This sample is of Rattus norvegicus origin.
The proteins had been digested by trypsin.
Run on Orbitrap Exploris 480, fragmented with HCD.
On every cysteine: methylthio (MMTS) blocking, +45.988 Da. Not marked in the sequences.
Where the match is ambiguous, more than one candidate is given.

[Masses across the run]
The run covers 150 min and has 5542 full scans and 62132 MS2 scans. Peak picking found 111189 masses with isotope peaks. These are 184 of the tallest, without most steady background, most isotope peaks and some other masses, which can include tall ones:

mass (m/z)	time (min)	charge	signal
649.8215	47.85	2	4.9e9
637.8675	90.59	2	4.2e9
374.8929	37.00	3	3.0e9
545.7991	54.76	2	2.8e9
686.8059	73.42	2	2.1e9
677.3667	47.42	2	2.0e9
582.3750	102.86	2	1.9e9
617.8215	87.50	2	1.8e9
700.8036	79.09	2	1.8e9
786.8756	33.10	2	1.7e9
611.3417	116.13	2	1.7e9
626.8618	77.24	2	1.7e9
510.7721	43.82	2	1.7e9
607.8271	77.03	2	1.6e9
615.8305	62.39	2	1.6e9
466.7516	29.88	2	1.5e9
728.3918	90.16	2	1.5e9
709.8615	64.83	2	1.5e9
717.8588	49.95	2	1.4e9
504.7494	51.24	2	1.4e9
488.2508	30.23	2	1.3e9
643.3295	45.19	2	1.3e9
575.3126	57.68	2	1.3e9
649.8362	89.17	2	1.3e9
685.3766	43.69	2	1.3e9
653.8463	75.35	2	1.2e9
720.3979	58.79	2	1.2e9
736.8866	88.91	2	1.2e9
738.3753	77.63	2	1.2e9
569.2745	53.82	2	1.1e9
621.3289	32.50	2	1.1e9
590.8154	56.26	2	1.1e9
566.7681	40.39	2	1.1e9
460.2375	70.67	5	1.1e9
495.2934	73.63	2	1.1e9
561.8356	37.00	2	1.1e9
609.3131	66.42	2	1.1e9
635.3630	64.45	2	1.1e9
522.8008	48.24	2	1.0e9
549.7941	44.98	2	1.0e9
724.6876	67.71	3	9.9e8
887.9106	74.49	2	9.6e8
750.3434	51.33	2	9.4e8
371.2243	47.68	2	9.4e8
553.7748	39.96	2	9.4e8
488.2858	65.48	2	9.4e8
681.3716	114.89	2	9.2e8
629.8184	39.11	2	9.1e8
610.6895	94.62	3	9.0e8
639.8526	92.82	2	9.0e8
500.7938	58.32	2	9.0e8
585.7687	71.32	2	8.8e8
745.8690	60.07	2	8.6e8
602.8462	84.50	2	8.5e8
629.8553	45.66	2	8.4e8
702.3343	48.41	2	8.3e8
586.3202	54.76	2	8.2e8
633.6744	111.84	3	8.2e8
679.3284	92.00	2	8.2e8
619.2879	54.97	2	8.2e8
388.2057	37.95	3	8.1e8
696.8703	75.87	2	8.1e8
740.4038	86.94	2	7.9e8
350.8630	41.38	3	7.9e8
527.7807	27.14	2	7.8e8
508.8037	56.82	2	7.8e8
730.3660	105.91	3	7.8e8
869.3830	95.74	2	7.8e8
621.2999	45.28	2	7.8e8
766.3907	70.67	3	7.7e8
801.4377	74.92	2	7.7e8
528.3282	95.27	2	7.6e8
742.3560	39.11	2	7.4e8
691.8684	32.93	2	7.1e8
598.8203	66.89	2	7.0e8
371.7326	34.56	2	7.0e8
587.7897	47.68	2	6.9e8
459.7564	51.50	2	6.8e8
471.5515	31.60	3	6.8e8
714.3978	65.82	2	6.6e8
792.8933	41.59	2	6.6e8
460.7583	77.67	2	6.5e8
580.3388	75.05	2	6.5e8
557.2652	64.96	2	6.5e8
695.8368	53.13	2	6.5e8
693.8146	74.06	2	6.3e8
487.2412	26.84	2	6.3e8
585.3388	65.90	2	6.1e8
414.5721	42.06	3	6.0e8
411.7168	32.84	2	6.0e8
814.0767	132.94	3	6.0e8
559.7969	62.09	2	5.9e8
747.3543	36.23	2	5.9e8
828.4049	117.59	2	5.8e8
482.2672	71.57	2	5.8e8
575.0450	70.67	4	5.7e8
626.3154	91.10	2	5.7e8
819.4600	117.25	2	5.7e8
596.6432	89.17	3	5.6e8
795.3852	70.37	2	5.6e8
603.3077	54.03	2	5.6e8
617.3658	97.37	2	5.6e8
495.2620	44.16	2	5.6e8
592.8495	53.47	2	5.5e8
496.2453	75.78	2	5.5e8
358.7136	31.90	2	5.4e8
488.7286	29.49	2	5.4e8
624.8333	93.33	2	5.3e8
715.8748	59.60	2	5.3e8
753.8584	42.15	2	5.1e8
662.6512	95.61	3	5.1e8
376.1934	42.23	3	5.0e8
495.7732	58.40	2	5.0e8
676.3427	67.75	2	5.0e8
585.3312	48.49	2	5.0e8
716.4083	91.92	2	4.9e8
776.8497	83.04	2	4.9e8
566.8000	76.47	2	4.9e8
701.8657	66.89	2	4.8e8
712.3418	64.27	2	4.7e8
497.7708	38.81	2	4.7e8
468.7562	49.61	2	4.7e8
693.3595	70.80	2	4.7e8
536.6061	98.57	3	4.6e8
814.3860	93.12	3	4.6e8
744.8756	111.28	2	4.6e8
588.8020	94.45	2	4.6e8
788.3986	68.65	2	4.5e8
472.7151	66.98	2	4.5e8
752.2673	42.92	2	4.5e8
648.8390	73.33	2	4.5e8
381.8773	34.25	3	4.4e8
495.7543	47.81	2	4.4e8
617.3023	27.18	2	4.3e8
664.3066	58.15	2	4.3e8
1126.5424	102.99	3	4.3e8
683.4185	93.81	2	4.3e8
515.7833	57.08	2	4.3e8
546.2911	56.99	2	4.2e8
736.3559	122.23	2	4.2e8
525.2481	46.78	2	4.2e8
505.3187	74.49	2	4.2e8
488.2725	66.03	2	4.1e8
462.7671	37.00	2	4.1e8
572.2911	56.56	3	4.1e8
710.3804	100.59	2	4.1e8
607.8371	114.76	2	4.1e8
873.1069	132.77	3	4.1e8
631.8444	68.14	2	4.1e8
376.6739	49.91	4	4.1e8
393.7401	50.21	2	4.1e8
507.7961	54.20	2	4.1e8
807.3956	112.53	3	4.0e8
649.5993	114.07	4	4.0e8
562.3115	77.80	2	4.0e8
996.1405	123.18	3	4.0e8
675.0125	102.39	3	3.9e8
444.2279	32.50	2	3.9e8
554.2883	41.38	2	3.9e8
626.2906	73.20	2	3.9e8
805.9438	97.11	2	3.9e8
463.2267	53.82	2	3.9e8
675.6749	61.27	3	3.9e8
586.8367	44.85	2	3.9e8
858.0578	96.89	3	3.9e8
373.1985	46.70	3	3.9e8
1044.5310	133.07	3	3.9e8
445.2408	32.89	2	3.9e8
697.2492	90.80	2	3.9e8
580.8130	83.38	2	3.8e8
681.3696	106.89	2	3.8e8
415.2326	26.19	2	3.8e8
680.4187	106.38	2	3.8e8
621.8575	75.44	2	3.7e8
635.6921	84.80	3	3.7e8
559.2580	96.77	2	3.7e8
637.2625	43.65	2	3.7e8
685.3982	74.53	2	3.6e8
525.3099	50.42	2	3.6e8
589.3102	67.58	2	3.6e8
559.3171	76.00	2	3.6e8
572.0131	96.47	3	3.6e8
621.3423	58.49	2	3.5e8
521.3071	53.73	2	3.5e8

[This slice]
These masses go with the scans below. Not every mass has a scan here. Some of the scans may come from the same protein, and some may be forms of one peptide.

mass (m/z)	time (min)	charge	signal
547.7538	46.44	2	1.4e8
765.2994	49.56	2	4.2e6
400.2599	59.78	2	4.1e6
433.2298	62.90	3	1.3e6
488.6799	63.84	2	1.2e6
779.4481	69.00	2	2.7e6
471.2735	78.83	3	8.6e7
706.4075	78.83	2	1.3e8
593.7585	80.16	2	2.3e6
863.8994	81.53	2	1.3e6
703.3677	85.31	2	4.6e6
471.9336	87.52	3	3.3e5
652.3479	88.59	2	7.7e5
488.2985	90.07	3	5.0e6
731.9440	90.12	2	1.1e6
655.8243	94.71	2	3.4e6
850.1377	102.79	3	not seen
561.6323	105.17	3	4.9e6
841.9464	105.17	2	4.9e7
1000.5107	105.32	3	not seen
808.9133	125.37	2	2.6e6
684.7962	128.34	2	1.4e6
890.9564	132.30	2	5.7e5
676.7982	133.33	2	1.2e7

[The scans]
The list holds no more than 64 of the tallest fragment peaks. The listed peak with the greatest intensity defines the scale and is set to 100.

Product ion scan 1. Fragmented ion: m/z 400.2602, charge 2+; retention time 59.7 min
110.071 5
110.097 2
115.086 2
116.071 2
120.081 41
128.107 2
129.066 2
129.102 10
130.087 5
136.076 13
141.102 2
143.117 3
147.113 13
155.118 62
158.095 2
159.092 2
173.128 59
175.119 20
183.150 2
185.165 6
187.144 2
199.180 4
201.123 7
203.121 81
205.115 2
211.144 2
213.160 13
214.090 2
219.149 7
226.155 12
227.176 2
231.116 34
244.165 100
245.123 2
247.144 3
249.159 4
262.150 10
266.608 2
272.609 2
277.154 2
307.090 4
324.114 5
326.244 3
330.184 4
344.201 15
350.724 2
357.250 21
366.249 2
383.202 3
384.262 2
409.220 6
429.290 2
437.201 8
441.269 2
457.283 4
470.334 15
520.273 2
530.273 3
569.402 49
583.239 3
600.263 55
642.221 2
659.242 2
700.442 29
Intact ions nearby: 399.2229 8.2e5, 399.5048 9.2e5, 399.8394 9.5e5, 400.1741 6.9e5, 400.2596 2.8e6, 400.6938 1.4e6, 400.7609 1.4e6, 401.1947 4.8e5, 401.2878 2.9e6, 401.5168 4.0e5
Likeliest peptide: VMVILPK
Probability: 0.99
Other contenders: none
Assigned peaks:
| m/z | ion |
|---|---|
| 244.165 | y2 |
| 203.121 | a2 |
| 569.402 | y5 |
| 231.116 | b2 |
| 700.442 | y6 |
| 357.250 | y3 |
| 344.201 | internal MVI |
| 470.334 | y4 |
| 213.160 | internal VI |
| 147.113 | y1 |
| 226.155 | y2-H2O |
| 129.102 | y1-H2O |
| 185.165 | internal VI-CO |
| 130.087 | y1-NH3 |
| 330.184 | b3 |
| 457.283 | internal MVIL |
| 199.180 | internal IL-CO |
| 326.244 | internal VIL |
| 227.176 | internal IL |
| 350.724 | y6++ |
| 211.144 | internal LP |
| 183.150 | internal LP-CO |

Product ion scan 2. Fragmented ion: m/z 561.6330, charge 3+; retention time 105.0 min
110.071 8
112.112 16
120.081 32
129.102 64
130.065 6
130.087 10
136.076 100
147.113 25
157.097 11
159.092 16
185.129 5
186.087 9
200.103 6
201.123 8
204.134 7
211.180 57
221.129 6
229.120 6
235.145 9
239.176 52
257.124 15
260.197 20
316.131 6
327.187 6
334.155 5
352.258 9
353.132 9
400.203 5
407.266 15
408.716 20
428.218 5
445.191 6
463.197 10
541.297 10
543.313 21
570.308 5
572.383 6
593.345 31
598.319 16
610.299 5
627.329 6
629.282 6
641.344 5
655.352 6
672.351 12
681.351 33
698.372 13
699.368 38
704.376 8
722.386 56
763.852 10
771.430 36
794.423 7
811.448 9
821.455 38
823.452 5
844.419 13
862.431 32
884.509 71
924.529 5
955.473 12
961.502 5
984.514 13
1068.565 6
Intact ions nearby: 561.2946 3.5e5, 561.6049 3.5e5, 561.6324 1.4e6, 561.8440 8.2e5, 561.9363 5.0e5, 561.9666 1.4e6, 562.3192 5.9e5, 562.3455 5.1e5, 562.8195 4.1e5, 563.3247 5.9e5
Likeliest peptide: KPDSLGTYVEWFLK
Probability: 0.99
Other contenders: none
Assigned peaks:
| m/z | ion |
|---|---|
| 136.076 | immonium Y |
| 129.102 | y1-H2O |
| 722.386 | y5 |
| 699.368 | b7 |
| 821.455 | y6 |
| 681.351 | b7-H2O |
| 120.081 | immonium F |
| 862.431 | b8 |
| 593.345 | y4 |
| 147.113 | y1 |
| 260.197 | y2 |
| 598.319 | b6 |
| 159.092 | immonium W |
| 407.266 | y3 |
| 844.419 | b8-H2O |
| 984.514 | y7 |
| 130.087 | y1-NH3 |
| 541.297 | b5 |
| 463.197 | internal EWF |
| 201.123 | internal SL |
| 704.376 | y5-H2O |
| 204.134 | y3++ |
| 229.120 | internal VE |
| 316.131 | internal EW |
| 334.155 | internal WF |
| 961.502 | b9 |
| 428.218 | b4 |

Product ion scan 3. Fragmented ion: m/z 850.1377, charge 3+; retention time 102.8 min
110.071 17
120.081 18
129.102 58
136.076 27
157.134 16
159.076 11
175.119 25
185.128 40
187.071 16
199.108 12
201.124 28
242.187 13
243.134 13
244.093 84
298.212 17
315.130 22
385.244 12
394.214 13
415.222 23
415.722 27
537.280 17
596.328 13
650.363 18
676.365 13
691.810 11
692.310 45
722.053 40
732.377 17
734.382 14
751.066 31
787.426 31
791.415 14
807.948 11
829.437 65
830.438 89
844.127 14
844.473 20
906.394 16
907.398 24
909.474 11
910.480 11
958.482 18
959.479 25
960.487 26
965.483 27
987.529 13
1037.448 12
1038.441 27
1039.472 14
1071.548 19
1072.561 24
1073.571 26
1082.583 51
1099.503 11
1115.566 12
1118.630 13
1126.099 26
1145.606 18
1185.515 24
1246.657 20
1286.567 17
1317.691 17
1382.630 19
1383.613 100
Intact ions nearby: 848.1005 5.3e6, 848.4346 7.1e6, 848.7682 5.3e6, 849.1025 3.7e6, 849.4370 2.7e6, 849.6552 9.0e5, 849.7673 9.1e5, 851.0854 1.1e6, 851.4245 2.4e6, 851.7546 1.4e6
Likeliest peptide: LALSPDTHVLALATGTSIHLFNTR
Probability: 0.99
Other contenders: none
Assigned peaks:
| m/z | ion |
|---|---|
| 1082.583 | y20++ |
| 185.128 | b2 |
| 751.066 | y21+++ |
| 787.426 | y6 |
| 1073.571 | y20-H2O++ |
| 1126.099 | y21++ |
| 175.119 | y1 |
| 1246.657 | y11 |
| 1071.548 | y9-NH3 |
| 1145.606 | y10 |
| 650.363 | y5 |
| 120.081 | immonium F |
| 110.071 | immonium H |
| 298.212 | b3 |
| 537.280 | y4 |
| 1317.691 | y12 |
| 157.134 | a2 |
| 844.127 | precursor-H2O+++ |
| 394.214 | y6++ |
| 987.529 | y8 |
| 1118.630 | b11 |
| 385.244 | b4 |
| 807.948 | y15++ |

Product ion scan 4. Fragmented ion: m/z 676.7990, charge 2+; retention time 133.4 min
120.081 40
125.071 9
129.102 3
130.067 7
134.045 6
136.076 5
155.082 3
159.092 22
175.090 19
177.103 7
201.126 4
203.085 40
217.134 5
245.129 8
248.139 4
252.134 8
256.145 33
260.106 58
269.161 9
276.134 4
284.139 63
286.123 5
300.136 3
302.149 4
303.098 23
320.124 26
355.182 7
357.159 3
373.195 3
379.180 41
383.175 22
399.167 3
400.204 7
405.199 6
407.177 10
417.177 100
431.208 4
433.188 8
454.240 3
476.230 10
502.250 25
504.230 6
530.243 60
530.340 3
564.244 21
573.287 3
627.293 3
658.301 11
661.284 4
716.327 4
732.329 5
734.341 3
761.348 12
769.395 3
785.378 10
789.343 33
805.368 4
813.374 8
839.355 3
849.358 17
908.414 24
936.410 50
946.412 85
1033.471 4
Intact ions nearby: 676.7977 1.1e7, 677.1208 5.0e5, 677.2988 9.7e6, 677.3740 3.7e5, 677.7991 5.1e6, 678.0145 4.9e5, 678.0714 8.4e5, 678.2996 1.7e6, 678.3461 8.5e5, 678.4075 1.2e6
Likeliest peptide: MAGFPPGMFPWD
Probability: 0.99
Other contenders: none
Assigned peaks:
| m/z | ion |
|---|---|
| 417.177 | y3 |
| 946.412 | y8 |
| 284.139 | internal PW |
| 530.243 | internal PPGMF |
| 260.106 | b3 |
| 936.410 | b9 |
| 379.180 | a4 |
| 203.085 | b2 |
| 120.081 | immonium F |
| 256.145 | internal PW-CO |
| 789.343 | b8 |
| 320.124 | y2 |
| 908.414 | a9 |
| 159.092 | immonium W |
| 383.175 | internal PPGM |
| 564.244 | y4 |
| 175.090 | a2 |
| 849.358 | y7 |
| 761.348 | a8 |
| 658.301 | b7 |
| 476.230 | a5 |
| 407.177 | b4 |
| 245.129 | internal FP |
| 433.188 | internal PGMF |
| 252.134 | internal PPG |
| 504.230 | b5 |
| 134.045 | y1 |
| 217.134 | internal FP-CO |
| 286.123 | internal PGM |
| 1033.471 | b10 |
| 431.208 | internal FPW |
| 276.134 | internal AGF |
| 716.327 | internal PGMFPW |
| 302.149 | internal GFP |
| 155.082 | internal PG |
| 627.293 | internal PPGMFP |
| 399.167 | y3-H2O |

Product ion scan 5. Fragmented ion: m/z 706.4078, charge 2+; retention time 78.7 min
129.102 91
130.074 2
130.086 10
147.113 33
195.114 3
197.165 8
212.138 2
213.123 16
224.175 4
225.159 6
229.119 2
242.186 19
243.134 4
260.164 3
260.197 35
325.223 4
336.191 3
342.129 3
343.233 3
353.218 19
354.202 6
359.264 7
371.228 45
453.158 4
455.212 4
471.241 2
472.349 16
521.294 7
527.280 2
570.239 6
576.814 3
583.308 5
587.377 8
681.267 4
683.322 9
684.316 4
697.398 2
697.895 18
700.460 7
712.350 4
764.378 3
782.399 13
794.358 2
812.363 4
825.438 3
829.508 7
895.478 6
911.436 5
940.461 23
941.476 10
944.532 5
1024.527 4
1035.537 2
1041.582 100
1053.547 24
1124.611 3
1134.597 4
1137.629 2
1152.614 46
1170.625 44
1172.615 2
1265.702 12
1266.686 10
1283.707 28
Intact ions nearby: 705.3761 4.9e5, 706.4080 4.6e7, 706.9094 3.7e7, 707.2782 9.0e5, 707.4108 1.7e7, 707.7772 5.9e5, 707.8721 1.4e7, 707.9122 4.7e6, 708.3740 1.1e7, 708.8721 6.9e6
Likeliest peptide: KLEPDELDLVLK
Probability: 0.99
Other contenders: none
Assigned peaks:
| m/z | ion |
|---|---|
| 1041.582 | y9 |
| 129.102 | y1-H2O |
| 1152.614 | b10 |
| 371.228 | b3 |
| 1170.625 | y10 |
| 260.197 | y2 |
| 147.113 | y1 |
| 1283.707 | y11 |
| 1053.547 | b9 |
| 940.461 | b8 |
| 242.186 | b2 |
| 353.218 | b3-H2O |
| 697.895 | precursor-NH3++ |
| 472.349 | y4 |
| 1265.702 | b11 |
| 130.086 | y1-NH3 |
| 1266.686 | y11-NH3 |
| 683.322 | internal PDELDL |
| 587.377 | y5 |
| 521.294 | y9++ |
| 829.508 | y7 |
| 700.460 | y6 |
| 359.264 | y3 |
| 225.159 | b2-NH3 |
| 570.239 | internal PDELD |
| 354.202 | b3-NH3 |
| 583.308 | b5 |
| 944.532 | y8 |
| 712.350 | b6 |
| 224.175 | b2-H2O |
| 455.212 | internal LEPD |
| 243.134 | internal LE |
| 1134.597 | b10-H2O |
| 825.438 | b7 |
| 576.814 | b10++ |
| 342.129 | internal EPD |
| 343.233 | a3 |
| 697.398 | precursor-H2O++ |
| 527.280 | b9++ |
| 229.119 | internal LD |
| 1035.537 | b9-H2O |

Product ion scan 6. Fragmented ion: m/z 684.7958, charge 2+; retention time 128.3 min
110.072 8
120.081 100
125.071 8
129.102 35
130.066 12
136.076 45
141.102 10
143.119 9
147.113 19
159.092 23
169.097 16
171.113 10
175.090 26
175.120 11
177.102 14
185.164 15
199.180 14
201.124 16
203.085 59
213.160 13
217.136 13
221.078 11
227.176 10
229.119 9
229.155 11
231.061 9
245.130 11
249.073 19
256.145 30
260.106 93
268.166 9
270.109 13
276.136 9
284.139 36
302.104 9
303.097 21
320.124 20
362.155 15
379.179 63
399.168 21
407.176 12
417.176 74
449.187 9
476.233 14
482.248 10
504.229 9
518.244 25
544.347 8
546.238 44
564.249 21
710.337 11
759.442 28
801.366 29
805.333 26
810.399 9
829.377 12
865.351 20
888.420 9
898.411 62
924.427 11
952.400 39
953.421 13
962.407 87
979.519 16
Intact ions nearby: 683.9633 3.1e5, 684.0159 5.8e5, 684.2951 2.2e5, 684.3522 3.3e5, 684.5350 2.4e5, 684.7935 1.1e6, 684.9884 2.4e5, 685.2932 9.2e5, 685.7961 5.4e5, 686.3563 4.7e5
Compared with scan 4, the neutral mass is about 15.99 Da heavier. The peaks in common include that scan's b2, b3, b4, b5, y2, y3 and y4. Shifted by that mass: that scan's b8 to 805.333, b9 to 952.400, y7 to 865.351, y8 to 962.407.
Likeliest peptide: MAGFPPGM[Oxidation]FPWD
Probability: 0.98
Other contenders: none
Assigned peaks:
| m/z | ion |
|---|---|
| 120.081 | immonium F |
| 260.106 | b3 |
| 962.407 | y8 |
| 417.176 | y3 |
| 379.179 | a4 |
| 898.411 | y8-CH4SO |
| 203.085 | b2 |
| 546.238 | y4-H2O |
| 952.400 | b9 |
| 284.139 | internal PW |
| 256.145 | internal PW-CO |
| 175.090 | a2 |
| 805.333 | b8 |
| 159.092 | immonium W |
| 564.249 | y4 |
| 399.168 | y3-H2O |
| 320.124 | y2 |
| 865.351 | y7 |
| 476.233 | a5 |
| 217.136 | internal FP-CO |
| 407.176 | b4 |
| 245.130 | internal FP |
| 276.136 | internal AGF |
| 504.229 | b5 |
| 449.187 | internal PGM[Oxidation]F |

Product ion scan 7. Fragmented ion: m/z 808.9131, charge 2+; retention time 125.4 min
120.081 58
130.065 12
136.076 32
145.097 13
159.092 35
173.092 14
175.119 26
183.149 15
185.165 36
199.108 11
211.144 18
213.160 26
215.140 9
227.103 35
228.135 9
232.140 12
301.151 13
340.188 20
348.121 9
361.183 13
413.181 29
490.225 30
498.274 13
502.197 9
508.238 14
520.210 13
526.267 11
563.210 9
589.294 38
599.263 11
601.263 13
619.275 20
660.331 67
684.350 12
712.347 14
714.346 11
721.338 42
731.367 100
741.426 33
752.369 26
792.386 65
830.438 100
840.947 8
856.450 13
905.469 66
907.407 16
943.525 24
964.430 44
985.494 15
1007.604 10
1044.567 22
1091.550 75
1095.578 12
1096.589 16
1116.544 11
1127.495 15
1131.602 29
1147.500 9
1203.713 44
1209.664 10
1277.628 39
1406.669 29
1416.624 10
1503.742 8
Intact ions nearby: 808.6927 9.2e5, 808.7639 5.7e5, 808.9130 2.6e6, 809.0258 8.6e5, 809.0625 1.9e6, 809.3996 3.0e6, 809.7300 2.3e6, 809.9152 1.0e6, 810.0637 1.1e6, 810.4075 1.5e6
Likeliest peptide: IPEWWLANVACLR
Probability: 0.99
Other contenders: none
Assigned peaks:
| m/z | ion |
|---|---|
| 1091.550 | y9 |
| 905.469 | y8 |
| 792.386 | y7 |
| 1277.628 | y10 |
| 159.092 | immonium W |
| 490.225 | y4-H2O |
| 1406.669 | y11 |
| 413.181 | internal PEW |
| 752.369 | y12++ |
| 175.119 | y1 |
| 340.188 | b3 |
| 211.144 | b2 |
| 183.149 | a2 |
| 712.347 | b5 |
| 508.238 | y4 |
| 498.274 | a4 |
| 361.183 | y6++ |
| 684.350 | a5 |
| 599.263 | internal PEWW |
| 526.267 | b4 |

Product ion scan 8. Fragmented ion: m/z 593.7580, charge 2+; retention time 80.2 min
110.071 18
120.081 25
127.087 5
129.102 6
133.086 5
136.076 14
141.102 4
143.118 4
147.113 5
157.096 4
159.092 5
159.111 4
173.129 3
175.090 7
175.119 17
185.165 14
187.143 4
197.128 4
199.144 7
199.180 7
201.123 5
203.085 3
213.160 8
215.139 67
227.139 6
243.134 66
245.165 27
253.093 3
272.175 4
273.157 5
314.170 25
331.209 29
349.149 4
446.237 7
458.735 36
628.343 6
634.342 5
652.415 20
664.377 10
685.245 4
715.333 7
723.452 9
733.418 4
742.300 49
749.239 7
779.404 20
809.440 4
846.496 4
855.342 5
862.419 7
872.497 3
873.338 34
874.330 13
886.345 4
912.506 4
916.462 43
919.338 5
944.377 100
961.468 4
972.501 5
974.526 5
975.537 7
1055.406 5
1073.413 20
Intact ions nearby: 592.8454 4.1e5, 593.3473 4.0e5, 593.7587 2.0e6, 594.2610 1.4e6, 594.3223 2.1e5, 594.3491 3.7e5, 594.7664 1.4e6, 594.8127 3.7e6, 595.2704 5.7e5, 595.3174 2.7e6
Likeliest peptide: LEAMCFDGVR
Probability: 0.99
Other contenders: none
Assigned peaks:
| m/z | ion |
|---|---|
| 944.377 | y8 |
| 215.139 | a2 |
| 243.134 | b2 |
| 742.300 | y6 |
| 873.338 | y7 |
| 331.209 | y3 |
| 314.170 | b3 |
| 120.081 | immonium F |
| 1073.413 | y9 |
| 175.119 | y1 |
| 446.237 | y4 |
| 175.090 | internal AM-CO |
| 129.102 | internal GV-CO |
| 1055.406 | y9-H2O |
| 157.096 | internal GV |
| 203.085 | internal AM |

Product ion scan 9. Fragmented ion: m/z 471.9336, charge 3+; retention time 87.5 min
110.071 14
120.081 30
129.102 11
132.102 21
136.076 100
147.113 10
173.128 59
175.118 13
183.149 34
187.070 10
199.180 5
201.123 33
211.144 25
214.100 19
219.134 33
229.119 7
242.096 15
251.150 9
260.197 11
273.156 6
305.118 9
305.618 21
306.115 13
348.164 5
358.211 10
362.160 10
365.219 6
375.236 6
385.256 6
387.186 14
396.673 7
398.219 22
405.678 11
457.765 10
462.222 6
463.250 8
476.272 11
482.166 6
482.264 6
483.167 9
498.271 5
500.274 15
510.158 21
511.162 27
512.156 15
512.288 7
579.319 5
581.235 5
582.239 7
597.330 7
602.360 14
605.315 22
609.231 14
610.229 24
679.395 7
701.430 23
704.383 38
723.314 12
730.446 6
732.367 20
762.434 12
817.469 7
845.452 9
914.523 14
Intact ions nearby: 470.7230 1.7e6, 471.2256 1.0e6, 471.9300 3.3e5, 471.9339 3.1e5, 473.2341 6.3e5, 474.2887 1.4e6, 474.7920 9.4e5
Likeliest peptide: SLGEIPIVESEIK
Probability: 0.99
Other contenders: none
Assigned peaks:
| m/z | ion |
|---|---|
| 173.128 | a2 |
| 704.383 | y6 |
| 201.123 | b2 |
| 605.315 | y5 |
| 500.274 | b5 |
| 387.186 | b4 |
| 914.523 | y8 |
| 476.272 | y4 |
| 260.197 | y2 |
| 129.102 | y1-H2O |
| 457.765 | y8++ |
| 147.113 | y1 |
| 817.469 | y7 |
| 597.330 | b6 |
| 482.264 | b5-H2O |
| 579.319 | b6-H2O |

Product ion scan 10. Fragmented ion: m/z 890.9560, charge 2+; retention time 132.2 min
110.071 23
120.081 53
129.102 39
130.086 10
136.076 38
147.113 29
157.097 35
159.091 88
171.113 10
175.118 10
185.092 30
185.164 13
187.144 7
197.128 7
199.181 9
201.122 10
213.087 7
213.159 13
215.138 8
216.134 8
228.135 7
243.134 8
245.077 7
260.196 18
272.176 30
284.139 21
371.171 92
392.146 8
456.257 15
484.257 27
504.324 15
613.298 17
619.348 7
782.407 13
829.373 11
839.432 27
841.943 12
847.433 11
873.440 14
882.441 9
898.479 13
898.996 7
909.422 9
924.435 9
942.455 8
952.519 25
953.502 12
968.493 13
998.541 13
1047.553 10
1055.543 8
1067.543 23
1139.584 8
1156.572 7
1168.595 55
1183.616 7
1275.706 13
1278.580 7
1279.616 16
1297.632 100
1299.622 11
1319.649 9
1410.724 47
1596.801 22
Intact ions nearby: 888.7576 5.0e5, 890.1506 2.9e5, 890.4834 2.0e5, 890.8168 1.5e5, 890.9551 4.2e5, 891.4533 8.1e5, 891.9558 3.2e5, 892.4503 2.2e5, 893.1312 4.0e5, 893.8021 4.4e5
Likeliest peptide: SPWIETDLGYDMLIK
Probability: 0.90
Other contenders: none
Assigned peaks:
| m/z | ion |
|---|---|
| 1297.632 | y11 |
| 371.171 | b3 |
| 159.091 | immonium W |
| 1168.595 | y10 |
| 1410.724 | y12 |
| 129.102 | y1-H2O |
| 136.076 | immonium Y |
| 157.097 | a2 |
| 185.092 | b2 |
| 147.113 | y1 |
| 484.257 | b4 |
| 839.432 | y7 |
| 952.519 | y8 |
| 1067.543 | y9 |
| 1596.801 | y13 |
| 284.139 | internal PW |
| 260.196 | y2 |
| 613.298 | b5 |
| 1279.616 | y11-H2O |
| 504.324 | y4 |
| 456.257 | a4 |
| 782.407 | y6 |
| 847.433 | y14++ |
| 829.373 | b7 |
| 130.086 | y1-NH3 |
| 171.113 | internal LG |
| 924.435 | b8-H2O |
| 882.441 | precursor-NH3++ |
| 243.134 | internal IE |
| 215.138 | internal IE-CO |
| 942.455 | b8 |
| 619.348 | y5 |

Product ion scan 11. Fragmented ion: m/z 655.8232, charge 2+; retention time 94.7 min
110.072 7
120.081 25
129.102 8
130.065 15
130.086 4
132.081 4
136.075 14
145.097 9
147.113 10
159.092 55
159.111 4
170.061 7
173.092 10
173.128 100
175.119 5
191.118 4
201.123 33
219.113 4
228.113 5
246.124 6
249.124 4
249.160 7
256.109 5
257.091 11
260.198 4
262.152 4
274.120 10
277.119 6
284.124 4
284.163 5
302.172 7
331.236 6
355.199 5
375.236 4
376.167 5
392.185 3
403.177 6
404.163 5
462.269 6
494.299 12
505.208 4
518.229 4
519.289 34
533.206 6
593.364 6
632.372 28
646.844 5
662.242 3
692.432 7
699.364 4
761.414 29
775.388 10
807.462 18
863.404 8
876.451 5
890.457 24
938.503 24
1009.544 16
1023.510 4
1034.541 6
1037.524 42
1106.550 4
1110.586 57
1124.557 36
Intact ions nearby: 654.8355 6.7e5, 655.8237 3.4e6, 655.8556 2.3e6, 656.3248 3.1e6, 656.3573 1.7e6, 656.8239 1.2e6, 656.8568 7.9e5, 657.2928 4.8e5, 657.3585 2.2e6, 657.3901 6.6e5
Likeliest peptide: WSFEELGSLSR
Probability: 0.99
Other contenders: none
Assigned peaks:
| m/z | ion |
|---|---|
| 159.092 | immonium W |
| 1037.524 | y9 |
| 1124.557 | y10 |
| 519.289 | y5 |
| 761.414 | y7 |
| 632.372 | y6 |
| 120.081 | immonium F |
| 890.457 | y8 |
| 274.120 | b2 |
| 462.269 | y4 |
| 246.124 | a2 |
| 403.177 | b3-H2O |
| 256.109 | b2-H2O |
| 175.119 | y1 |
| 1106.550 | y10-H2O |
| 375.236 | y3 |
| 262.152 | y2 |
Probable second peptide in the scan: TVTAMDVVYALK [z=2] - y1 147.113, b2 201.123, y2 260.198, b3 302.172, y3 331.236, y4 494.299, y5 593.364, y6 692.432, y7 807.462, y8 938.503, y9 1009.544, y10 1110.586

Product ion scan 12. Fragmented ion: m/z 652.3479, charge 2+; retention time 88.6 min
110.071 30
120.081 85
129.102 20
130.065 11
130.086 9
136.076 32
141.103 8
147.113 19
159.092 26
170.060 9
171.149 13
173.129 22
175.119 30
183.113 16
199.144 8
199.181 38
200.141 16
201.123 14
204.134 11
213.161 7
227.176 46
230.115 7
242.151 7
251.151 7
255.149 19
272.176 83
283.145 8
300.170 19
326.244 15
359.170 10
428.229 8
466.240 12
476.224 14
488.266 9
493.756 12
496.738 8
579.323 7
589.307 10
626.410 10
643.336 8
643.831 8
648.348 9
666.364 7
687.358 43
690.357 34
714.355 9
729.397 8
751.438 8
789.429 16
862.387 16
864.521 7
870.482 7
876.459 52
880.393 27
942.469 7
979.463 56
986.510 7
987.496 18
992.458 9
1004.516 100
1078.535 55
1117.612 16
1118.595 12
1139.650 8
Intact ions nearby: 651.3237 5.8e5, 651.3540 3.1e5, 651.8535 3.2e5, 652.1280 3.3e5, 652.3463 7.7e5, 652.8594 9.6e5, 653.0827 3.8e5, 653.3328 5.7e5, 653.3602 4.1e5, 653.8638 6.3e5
Likeliest peptide: WIQSVTIWDR
Probability: 0.99
Other contenders: none
Assigned peaks:
| m/z | ion |
|---|---|
| 1004.516 | y8 |
| 272.176 | a2 |
| 876.459 | y7 |
| 690.357 | y5 |
| 175.119 | y1 |
| 159.092 | immonium W |
| 300.170 | b2 |
| 987.496 | y8-NH3 |
| 789.429 | y6 |
| 476.224 | y3 |
| 493.756 | y8-H2O++ |
| 589.307 | y4 |
| 643.831 | precursor-NH3++ |
| 428.229 | b3 |
| 643.336 | precursor-H2O++ |
| 986.510 | y8-H2O |

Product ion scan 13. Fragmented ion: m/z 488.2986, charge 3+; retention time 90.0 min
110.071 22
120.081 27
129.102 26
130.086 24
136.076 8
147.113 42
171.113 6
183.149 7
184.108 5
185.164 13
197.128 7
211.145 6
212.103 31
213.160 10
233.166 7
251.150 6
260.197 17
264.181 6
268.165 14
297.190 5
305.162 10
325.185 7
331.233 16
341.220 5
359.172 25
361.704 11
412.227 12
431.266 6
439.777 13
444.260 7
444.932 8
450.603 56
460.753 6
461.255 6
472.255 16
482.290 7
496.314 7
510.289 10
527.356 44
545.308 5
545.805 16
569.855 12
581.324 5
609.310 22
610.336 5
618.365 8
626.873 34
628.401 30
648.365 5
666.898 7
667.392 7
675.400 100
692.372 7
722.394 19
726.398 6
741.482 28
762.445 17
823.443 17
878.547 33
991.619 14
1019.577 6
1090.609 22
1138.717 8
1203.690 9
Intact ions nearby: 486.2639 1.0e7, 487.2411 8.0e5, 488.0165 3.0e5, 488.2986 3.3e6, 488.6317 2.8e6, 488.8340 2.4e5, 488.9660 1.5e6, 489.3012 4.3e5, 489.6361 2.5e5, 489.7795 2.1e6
Likeliest peptide: IPNFLHLTPVAIK
Probability: 0.99
Other contenders: none
Assigned peaks:
| m/z | ion |
|---|---|
| 675.400 | y12++ |
| 450.603 | y12+++ |
| 527.356 | y5 |
| 147.113 | y1 |
| 626.873 | y11++ |
| 878.547 | y8 |
| 212.103 | internal PN |
| 628.401 | y6 |
| 741.482 | y7 |
| 120.081 | immonium F |
| 129.102 | y1-H2O |
| 359.172 | internal PNF |
| 130.086 | y1-NH3 |
| 110.071 | immonium H |
| 609.310 | internal PNFLH |
| 722.394 | b6 |
| 260.197 | y2 |
| 331.233 | y3 |
| 472.255 | b4 |
| 268.165 | internal PVA |
| 991.619 | y9 |
| 439.777 | y8++ |
| 569.855 | y10++ |
| 361.704 | b6++ |
| 1203.690 | b11 |
| 618.365 | y11-NH3++ |
| 325.185 | b3 |
| 183.149 | a2 |
| 197.128 | internal PV |
| 444.260 | a4 |
| 496.314 | y9++ |
| 482.290 | precursor-H2O+++ |
| 211.145 | b2 |
| 171.113 | internal VA |
| 264.181 | y5++ |
| 251.150 | internal LH |
| 431.266 | y8-NH3++ |
| 297.190 | a3 |
| 184.108 | internal PN-CO |

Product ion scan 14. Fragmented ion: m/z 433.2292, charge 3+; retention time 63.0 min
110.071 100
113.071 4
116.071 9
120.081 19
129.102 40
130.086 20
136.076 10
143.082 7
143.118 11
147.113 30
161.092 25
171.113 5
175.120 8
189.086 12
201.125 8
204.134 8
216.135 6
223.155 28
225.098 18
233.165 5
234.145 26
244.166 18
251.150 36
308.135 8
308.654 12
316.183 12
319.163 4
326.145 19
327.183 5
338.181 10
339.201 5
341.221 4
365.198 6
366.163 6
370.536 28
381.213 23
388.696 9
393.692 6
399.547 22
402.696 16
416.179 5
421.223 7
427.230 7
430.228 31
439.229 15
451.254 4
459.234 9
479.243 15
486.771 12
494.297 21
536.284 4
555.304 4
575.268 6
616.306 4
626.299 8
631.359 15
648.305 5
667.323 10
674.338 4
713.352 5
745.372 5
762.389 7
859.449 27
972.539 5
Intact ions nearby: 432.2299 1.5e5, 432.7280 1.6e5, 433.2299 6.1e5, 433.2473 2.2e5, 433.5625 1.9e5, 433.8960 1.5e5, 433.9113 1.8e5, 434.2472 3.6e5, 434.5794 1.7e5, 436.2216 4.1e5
Likeliest peptide: TSHLPMHLFSK
Probability: 0.99
Other contenders: none
Assigned peaks:
| m/z | ion |
|---|---|
| 110.071 | immonium H |
| 129.102 | y1-H2O |
| 251.150 | internal HL |
| 430.228 | y7++ |
| 147.113 | y1 |
| 223.155 | internal HL-CO |
| 370.536 | y9+++ |
| 859.449 | y7 |
| 234.145 | y2 |
| 161.092 | a2 |
| 381.213 | y3 |
| 399.547 | y10+++ |
| 494.297 | y4 |
| 130.086 | y1-NH3 |
| 326.145 | b3 |
| 120.081 | immonium F |
| 225.098 | internal SH |
| 402.696 | b7++ |
| 439.229 | b4 |
| 631.359 | y5 |
| 479.243 | internal HLPM |
| 189.086 | b2 |
| 486.771 | y8++ |
| 316.183 | y5++ |
| 338.181 | internal SHL |
| 667.323 | b6 |
| 459.234 | b8++ |
| 308.135 | b3-H2O |
| 762.389 | y6 |
| 421.223 | b4-H2O |
| 427.230 | precursor-H2O+++ |
| 216.135 | y2-H2O |
| 366.163 | internal PMH |
| 393.692 | b7-H2O++ |
| 972.539 | y8 |
| 745.372 | y6-NH3 |
| 555.304 | y9++ |
| 536.284 | b5 |

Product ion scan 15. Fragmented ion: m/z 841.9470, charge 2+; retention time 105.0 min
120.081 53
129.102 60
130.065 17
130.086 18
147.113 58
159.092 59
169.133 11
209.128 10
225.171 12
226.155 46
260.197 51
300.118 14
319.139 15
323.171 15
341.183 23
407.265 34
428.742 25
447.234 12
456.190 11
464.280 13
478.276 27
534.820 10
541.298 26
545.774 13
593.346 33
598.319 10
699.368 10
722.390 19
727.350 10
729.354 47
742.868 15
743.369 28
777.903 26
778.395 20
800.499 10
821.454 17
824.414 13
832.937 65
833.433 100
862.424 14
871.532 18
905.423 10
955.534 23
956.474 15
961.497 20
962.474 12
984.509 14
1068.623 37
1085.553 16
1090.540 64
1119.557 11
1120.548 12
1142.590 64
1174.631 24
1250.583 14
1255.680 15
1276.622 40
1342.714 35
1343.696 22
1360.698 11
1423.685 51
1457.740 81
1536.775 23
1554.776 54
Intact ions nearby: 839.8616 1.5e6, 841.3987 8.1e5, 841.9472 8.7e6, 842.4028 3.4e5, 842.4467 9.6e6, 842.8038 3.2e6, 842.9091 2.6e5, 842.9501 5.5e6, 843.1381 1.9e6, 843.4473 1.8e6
Same neutral mass as scan 2, in a different charge state and at about the same time. Recurring here: that scan's b9, y1, y2, y3, y4, y5, y6 and y7.
Likeliest peptide: KPDSLGTYVEWFLK
Probability: 0.99
Other contenders: none
Assigned peaks:
| m/z | ion |
|---|---|
| 833.433 | precursor-NH3++ |
| 1457.740 | y12 |
| 832.937 | precursor-H2O++ |
| 1090.540 | b10 |
| 1142.590 | y9 |
| 129.102 | y1-H2O |
| 159.092 | immonium W |
| 147.113 | y1 |
| 1554.776 | y13 |
| 120.081 | immonium F |
| 1423.685 | b12 |
| 260.197 | y2 |
| 226.155 | b2 |
| 1276.622 | b11 |
| 1342.714 | y11 |
| 407.265 | y3 |
| 593.346 | y4 |
| 777.903 | y13++ |
| 541.298 | b5 |
| 341.183 | b3 |
| 1536.775 | b13 |
| 961.497 | b9 |
| 722.390 | y5 |
| 130.086 | y1-NH3 |
| 821.454 | y6 |
| 1085.553 | y8 |
| 323.171 | b3-H2O |
| 1255.680 | y10 |
| 862.424 | b8 |
| 300.118 | internal PDS |
| 984.509 | y7 |
| 545.774 | b10++ |
| 598.319 | b6 |
| 699.368 | b7 |
| 209.128 | b2-NH3 |

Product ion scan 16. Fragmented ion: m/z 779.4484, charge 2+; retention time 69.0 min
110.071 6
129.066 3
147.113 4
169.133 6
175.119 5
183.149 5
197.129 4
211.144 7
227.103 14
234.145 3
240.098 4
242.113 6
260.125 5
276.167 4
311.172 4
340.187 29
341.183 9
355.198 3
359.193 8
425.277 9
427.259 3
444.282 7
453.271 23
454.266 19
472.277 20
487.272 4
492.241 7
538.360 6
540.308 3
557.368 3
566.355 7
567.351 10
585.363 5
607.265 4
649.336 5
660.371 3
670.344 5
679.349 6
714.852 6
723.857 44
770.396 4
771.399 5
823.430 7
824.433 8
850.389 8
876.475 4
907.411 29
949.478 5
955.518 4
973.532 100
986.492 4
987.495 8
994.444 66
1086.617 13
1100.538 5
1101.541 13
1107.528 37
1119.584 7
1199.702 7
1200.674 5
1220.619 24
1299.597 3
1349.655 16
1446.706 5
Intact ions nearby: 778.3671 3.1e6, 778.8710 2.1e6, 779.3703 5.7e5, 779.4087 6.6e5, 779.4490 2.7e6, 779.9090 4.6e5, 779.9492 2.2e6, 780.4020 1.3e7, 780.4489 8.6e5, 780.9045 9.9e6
Likeliest peptide: TGTVLIPGTTQLTQK
Probability: 0.90
Other contenders: none
Assigned peaks:
| m/z | ion |
|---|---|
| 973.532 | y9 |
| 472.277 | b5 |
| 454.266 | b5-H2O |
| 1086.617 | y10 |
| 567.351 | b6-H2O |
| 341.183 | b4-H2O |
| 359.193 | b4 |
| 1199.702 | y11 |
| 444.282 | a5 |
| 242.113 | b3-H2O |
| 585.363 | b6 |
| 260.125 | b3 |
| 955.518 | y9-H2O |
| 487.272 | y9++ |
| 876.475 | y8 |
| 147.113 | y1 |
| 557.368 | a6 |
Probable second peptide in the scan: IPELLSGGSVDSETR [z=2] - y1 175.119, b2 211.144, y2 276.167, b3 340.187, b4 453.271, y4 492.241, b5 566.355, y5 607.265, y8 850.389, y9 907.411, y10 994.444, y11 1107.528, y12 1220.619, y13 1349.655, y14 1446.706

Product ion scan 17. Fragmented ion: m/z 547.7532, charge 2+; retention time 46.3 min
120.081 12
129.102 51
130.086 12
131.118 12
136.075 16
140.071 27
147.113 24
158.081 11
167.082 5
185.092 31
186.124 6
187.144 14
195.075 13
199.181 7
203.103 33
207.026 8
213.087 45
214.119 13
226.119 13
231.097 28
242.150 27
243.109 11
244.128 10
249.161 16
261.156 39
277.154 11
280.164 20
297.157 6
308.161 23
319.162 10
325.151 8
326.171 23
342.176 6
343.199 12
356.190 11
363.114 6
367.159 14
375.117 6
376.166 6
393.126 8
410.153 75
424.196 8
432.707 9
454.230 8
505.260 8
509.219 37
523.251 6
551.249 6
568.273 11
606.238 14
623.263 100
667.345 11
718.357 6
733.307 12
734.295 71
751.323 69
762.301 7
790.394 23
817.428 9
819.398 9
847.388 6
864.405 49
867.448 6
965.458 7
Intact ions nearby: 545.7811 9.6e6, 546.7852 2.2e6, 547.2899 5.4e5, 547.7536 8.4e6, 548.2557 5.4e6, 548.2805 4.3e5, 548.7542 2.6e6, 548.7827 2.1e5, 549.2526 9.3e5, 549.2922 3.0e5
Likeliest peptide: ETLQNVCNK
Probability: 0.99
Other contenders: none
Assigned peaks:
| m/z | ion |
|---|---|
| 623.263 | y5 |
| 410.153 | y3 |
| 734.295 | y6-NH3 |
| 751.323 | y6 |
| 129.102 | y1-H2O |
| 864.405 | y7 |
| 213.087 | b2-H2O |
| 261.156 | y2 |
| 509.219 | y4 |
| 203.103 | a2 |
| 231.097 | b2 |
| 242.150 | internal LQ |
| 147.113 | y1 |
| 326.171 | b3-H2O |
| 606.238 | y5-NH3 |
| 214.119 | internal NV |
| 343.199 | internal TLQ |
| 130.086 | y1-NH3 |
| 356.190 | internal LQN |
| 568.273 | b5-H2O |
| 243.109 | internal QN |
| 667.345 | b6-H2O |
| 244.128 | y2-NH3 |
| 432.707 | y7++ |
| 393.126 | y3-NH3 |
| 424.196 | y7-NH3++ |
| 454.230 | b4-H2O |
| 965.458 | y8 |
| 376.166 | y6++ |
| 186.124 | internal NV-CO |
| 363.114 | internal NVC |
| 342.176 | internal QNV |
| 847.388 | y7-NH3 |

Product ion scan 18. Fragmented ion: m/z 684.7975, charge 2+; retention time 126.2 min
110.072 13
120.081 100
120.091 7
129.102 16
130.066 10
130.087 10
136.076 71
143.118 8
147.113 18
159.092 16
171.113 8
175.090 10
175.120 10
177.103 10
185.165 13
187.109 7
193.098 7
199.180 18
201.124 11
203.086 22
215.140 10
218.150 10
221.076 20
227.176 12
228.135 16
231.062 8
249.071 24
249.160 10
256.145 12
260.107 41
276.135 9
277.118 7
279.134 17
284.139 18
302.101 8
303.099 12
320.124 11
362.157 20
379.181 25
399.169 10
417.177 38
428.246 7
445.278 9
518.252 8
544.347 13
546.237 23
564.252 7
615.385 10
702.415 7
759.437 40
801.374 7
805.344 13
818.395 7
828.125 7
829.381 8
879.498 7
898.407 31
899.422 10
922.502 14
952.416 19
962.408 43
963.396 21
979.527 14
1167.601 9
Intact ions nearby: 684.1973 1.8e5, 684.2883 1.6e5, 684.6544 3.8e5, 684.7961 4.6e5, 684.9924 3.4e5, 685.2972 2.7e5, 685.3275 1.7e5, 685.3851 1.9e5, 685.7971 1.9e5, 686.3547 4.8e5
Same precursor as scan 6, but 2 min earlier. Shared peaks include that scan's b2, b3, b8, b9, y2, y3, y4 and y8.
Likeliest peptide: MAGFPPGM[Oxidation]FPWD
Probability: 0.98
Other contenders: none
Assigned peaks:
| m/z | ion |
|---|---|
| 120.081 | immonium F |
| 962.408 | y8 |
| 260.107 | b3 |
| 417.177 | y3 |
| 898.407 | y8-CH4SO |
| 546.237 | y4-H2O |
| 203.086 | b2 |
| 952.416 | b9 |
| 159.092 | immonium W |
| 805.344 | b8 |
| 320.124 | y2 |
| 175.090 | a2 |
| 399.169 | y3-H2O |
| 276.135 | internal AGF |
| 564.252 | y4 |

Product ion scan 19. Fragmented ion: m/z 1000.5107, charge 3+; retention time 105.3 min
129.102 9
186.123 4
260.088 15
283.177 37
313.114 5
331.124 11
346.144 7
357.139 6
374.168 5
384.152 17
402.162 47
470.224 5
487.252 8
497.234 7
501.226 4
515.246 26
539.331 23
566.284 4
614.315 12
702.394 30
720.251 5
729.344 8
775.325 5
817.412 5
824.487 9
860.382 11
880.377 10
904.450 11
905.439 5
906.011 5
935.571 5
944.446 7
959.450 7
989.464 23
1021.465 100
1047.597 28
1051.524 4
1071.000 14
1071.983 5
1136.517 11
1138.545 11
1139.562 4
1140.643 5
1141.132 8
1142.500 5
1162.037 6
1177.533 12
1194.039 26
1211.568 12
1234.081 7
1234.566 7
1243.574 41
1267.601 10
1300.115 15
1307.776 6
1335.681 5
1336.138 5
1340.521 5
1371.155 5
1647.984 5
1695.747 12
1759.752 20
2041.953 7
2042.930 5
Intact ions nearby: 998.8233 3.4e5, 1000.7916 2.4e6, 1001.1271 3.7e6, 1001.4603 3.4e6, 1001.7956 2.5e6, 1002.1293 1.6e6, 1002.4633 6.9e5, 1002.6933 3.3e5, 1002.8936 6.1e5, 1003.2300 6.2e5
Likeliest peptide: METDQDWPSVYPTAAPFKPSAVPLPVR
Probability: 0.90
Other contenders: none
Assigned peaks:
| m/z | ion |
|---|---|
| 1047.597 | y20++ |
| 824.487 | y16++ |
| 1307.776 | y12 |
| 906.011 | y17++ |
| 935.571 | y9 |
| 1647.984 | y16 |
| 720.251 | b6 |
| 1140.643 | y21++ |
| 186.123 | y3++ |

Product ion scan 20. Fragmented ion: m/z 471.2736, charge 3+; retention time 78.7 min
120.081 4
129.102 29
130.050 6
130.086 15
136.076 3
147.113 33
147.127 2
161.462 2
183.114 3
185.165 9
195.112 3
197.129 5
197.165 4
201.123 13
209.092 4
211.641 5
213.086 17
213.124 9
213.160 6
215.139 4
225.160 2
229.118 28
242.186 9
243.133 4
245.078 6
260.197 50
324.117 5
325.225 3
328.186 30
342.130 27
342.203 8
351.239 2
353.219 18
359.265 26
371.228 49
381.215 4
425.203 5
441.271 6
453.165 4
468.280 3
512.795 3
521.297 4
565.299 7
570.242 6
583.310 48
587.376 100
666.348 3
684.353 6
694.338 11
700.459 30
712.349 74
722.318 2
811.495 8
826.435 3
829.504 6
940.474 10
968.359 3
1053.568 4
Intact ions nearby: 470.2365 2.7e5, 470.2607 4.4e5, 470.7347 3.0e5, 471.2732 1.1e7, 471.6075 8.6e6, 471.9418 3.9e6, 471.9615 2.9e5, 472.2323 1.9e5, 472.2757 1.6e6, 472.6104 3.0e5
The same neutral mass as scan 5, at another charge and at about the same time. Recurring here: scan 5's b6, y1, y2, y3, y5, y6, y7 and y9++.
Likeliest peptide: KLEPDELDLVLK
Probability: 0.99
Other contenders: none
Assigned peaks:
| m/z | ion |
|---|---|
| 587.376 | y5 |
| 712.349 | b6 |
| 260.197 | y2 |
| 371.228 | b3 |
| 583.310 | b5 |
| 147.113 | y1 |
| 700.459 | y6 |
| 328.186 | internal DLV |
| 129.102 | y1-H2O |
| 229.118 | internal LD |
| 342.130 | internal EPD |
| 359.265 | y3 |
| 353.219 | b3-H2O |
| 213.086 | internal PD |
| 130.086 | y1-NH3 |
| 201.123 | internal LD-CO |
| 694.338 | b6-H2O |
| 185.165 | internal LV-CO |
| 242.186 | b2 |
| 811.495 | y7-H2O |
| 342.203 | internal LDL |
| 565.299 | b5-H2O |
| 684.353 | a6 |
| 213.160 | internal LV |
| 570.242 | internal PDELD |
| 441.271 | internal LDLV |
| 829.504 | y7 |
| 245.078 | internal DE |
| 324.117 | internal EPD-H2O |
| 243.133 | internal LE |
| 215.139 | internal LE-CO |
| 521.297 | y9++ |
| 468.280 | b4 |
| 225.160 | b2-NH3 |

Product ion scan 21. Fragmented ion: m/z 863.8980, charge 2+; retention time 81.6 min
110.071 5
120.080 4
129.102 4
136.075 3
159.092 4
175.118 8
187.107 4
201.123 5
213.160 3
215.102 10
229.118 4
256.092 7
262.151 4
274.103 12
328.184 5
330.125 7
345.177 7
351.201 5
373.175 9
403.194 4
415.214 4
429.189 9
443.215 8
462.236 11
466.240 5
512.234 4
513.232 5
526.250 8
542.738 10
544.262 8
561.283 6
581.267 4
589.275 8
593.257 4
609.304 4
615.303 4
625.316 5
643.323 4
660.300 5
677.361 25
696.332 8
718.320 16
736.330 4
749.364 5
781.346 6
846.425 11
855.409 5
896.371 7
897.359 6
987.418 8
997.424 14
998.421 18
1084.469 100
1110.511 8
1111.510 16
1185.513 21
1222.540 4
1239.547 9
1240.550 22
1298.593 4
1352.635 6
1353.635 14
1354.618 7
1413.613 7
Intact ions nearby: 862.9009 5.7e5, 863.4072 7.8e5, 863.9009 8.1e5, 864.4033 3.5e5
Likeliest peptide: VDVDLTPGSFDDQYR
Probability: 0.99
Other contenders: none
Assigned peaks:
| m/z | ion |
|---|---|
| 1084.469 | y9 |
| 1185.513 | y10 |
| 215.102 | b2 |
| 542.738 | y9++ |
| 443.215 | internal DVDL |
| 175.118 | y1 |
| 987.418 | y8 |
| 1413.613 | y12 |
| 328.184 | internal VDL |
| 466.240 | y3 |
| 625.316 | b6-H2O |
| 581.267 | y4 |
| 593.257 | y10++ |
| 1298.593 | y11 |
| 643.323 | b6 |
| 187.107 | a2 |
| 120.080 | immonium F |
| 136.075 | immonium Y |

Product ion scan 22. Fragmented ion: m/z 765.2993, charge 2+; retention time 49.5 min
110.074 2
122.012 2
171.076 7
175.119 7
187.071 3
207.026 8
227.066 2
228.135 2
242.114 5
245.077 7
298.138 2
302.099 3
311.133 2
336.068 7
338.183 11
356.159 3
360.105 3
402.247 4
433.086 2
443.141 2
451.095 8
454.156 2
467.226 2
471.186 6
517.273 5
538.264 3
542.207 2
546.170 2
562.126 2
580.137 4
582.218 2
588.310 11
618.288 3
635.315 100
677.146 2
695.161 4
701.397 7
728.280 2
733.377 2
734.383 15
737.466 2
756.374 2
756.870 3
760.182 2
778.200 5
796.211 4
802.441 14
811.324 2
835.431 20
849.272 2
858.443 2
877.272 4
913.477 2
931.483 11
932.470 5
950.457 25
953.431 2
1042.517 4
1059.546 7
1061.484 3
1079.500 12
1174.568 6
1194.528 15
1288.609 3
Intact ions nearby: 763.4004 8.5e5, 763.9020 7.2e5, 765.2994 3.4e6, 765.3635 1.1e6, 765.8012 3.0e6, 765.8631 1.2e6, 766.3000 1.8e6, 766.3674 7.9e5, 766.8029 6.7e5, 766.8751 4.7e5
Likeliest peptide: CGEDEDTVPAEYR
Probability: 0.99
Other contenders: none
Assigned peaks:
| m/z | ion |
|---|---|
| 635.315 | y5 |
| 950.457 | y8 |
| 835.431 | y7 |
| 1194.528 | y10 |
| 734.383 | y6 |
| 1079.500 | y9 |
| 338.183 | y2 |
| 451.095 | b4 |
| 207.026 | b2 |
| 245.077 | internal ED |
| 336.068 | b3 |
| 175.119 | y1 |
| 778.200 | b7-H2O |
| 580.137 | b5 |
| 796.211 | b7 |
| 877.272 | b8-H2O |
| 695.161 | b6 |
| 618.288 | y5-NH3 |
| 538.264 | y4 |
| 302.099 | internal GED |
| 187.071 | internal GE |
| 1061.484 | y9-H2O |
| 360.105 | internal DED |
| 433.086 | b4-H2O |
| 562.126 | b5-H2O |
| 467.226 | y3 |
| 298.138 | internal PAE |
| 227.066 | internal ED-H2O |

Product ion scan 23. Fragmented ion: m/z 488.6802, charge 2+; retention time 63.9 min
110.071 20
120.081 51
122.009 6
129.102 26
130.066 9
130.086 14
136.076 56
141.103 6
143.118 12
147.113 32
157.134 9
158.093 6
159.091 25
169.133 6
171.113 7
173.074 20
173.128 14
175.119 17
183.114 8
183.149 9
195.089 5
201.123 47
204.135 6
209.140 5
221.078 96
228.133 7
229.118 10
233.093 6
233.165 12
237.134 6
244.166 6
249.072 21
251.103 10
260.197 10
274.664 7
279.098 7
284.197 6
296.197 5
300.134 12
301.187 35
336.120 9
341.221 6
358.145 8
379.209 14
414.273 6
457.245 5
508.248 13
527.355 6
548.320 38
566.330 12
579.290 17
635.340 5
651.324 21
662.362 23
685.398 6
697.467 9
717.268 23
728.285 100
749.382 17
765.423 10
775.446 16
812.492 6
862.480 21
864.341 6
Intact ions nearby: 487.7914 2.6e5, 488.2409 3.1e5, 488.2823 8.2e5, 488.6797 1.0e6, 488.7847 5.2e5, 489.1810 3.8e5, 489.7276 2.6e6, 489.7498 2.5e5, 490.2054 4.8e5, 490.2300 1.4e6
Likeliest peptide: CVCAEGFR
Probability: 0.98
Other contenders: none
Assigned peaks:
| m/z | ion |
|---|---|
| 728.285 | y6 |
| 221.078 | a2 |
| 120.081 | immonium F |
| 249.072 | b2 |
| 579.290 | y5 |
| 175.119 | y1 |
| 379.209 | y3 |
| 508.248 | y4 |
| 122.009 | a1 |
| 158.093 | y1-NH3 |
Probable second peptide in the scan: YDGIILPGK [z=2] - y1 147.113, y2 204.135, b2 279.098, y3 301.187, b3 336.120, y4 414.273, y5 527.355, y8 812.492

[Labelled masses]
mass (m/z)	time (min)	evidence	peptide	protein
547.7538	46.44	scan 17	ETLQNVCNK	Sult2a6 (or a close relative)
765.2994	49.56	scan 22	CGEDEDTVPAEYR	Cast
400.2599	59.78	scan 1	VMVILPK	Acsm3
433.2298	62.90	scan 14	TSHLPMHLFSK	Sult2a6 (or a close relative)
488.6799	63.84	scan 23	CVCAEGFR	Creld1
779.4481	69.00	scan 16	TGTVLIPGTTQLTQK	Acsm3
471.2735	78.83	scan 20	KLEPDELDLVLK	Sult2a6 (or a close relative)
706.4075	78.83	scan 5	KLEPDELDLVLK	Sult2a6 (or a close relative)
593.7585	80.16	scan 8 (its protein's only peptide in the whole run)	LEAMCFDGVR	Eif1a (rests on one peptide)
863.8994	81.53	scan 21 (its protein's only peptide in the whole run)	VDVDLTPGSFDDQYR	Art4 (rests on one peptide)
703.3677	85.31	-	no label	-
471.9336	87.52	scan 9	SLGEIPIVESEIK	Copb1
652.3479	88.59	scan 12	WIQSVTIWDR	Sult2a6 (or a close relative)
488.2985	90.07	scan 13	IPNFLHLTPVAIK	Mrps35
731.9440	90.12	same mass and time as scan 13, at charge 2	IPNFLHLTPVAIK	Mrps35
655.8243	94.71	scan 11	WSFEELGSLSR	Acsm3
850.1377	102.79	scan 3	LALSPDTHVLALATGTSIHLFNTR	Tbl2
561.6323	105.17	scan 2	KPDSLGTYVEWFLK	Sult2a6 (or a close relative)
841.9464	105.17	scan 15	KPDSLGTYVEWFLK	Sult2a6 (or a close relative)
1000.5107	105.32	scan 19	METDQDWPSVYPTAAPFKPSAVPLPVR	Mrps35
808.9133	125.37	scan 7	IPEWWLANVACLR	Acsm3
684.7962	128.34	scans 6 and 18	MAGFPPGM[Oxidation]FPWD	Sult2a6
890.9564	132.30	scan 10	SPWIETDLGYDMLIK	Sult2a6 (or a close relative)
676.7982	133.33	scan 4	MAGFPPGMFPWD	Sult2a6

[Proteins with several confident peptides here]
- Scans 1, 7, 11 and 16: 4 peptides of Acyl-coenzyme A synthetase ACSM3, mitochondrial (Acsm3, Q6SKG1). These scans cover residues 89-99 and 117-151 of its 580 residues.
- Scans 2, 4, 5, 6, 10, 12, 14, 15, 17, 18 and 20: 7 peptides of Sulfotransferase 2A6 (Sult2a6, P22789). These scans cover residues 20-28, 64-88, 96-106, 141-154, 204-215 and 273-284 of its 284 residues. 6 of the peptides could also come from a close relative.
- Scans 13 and 19: 2 peptides of Mitochondrial ribosomal protein S35 (Predicted) (Mrps35, A6IN39). These scans cover residues 57-83 and 105-117 of its 320 residues.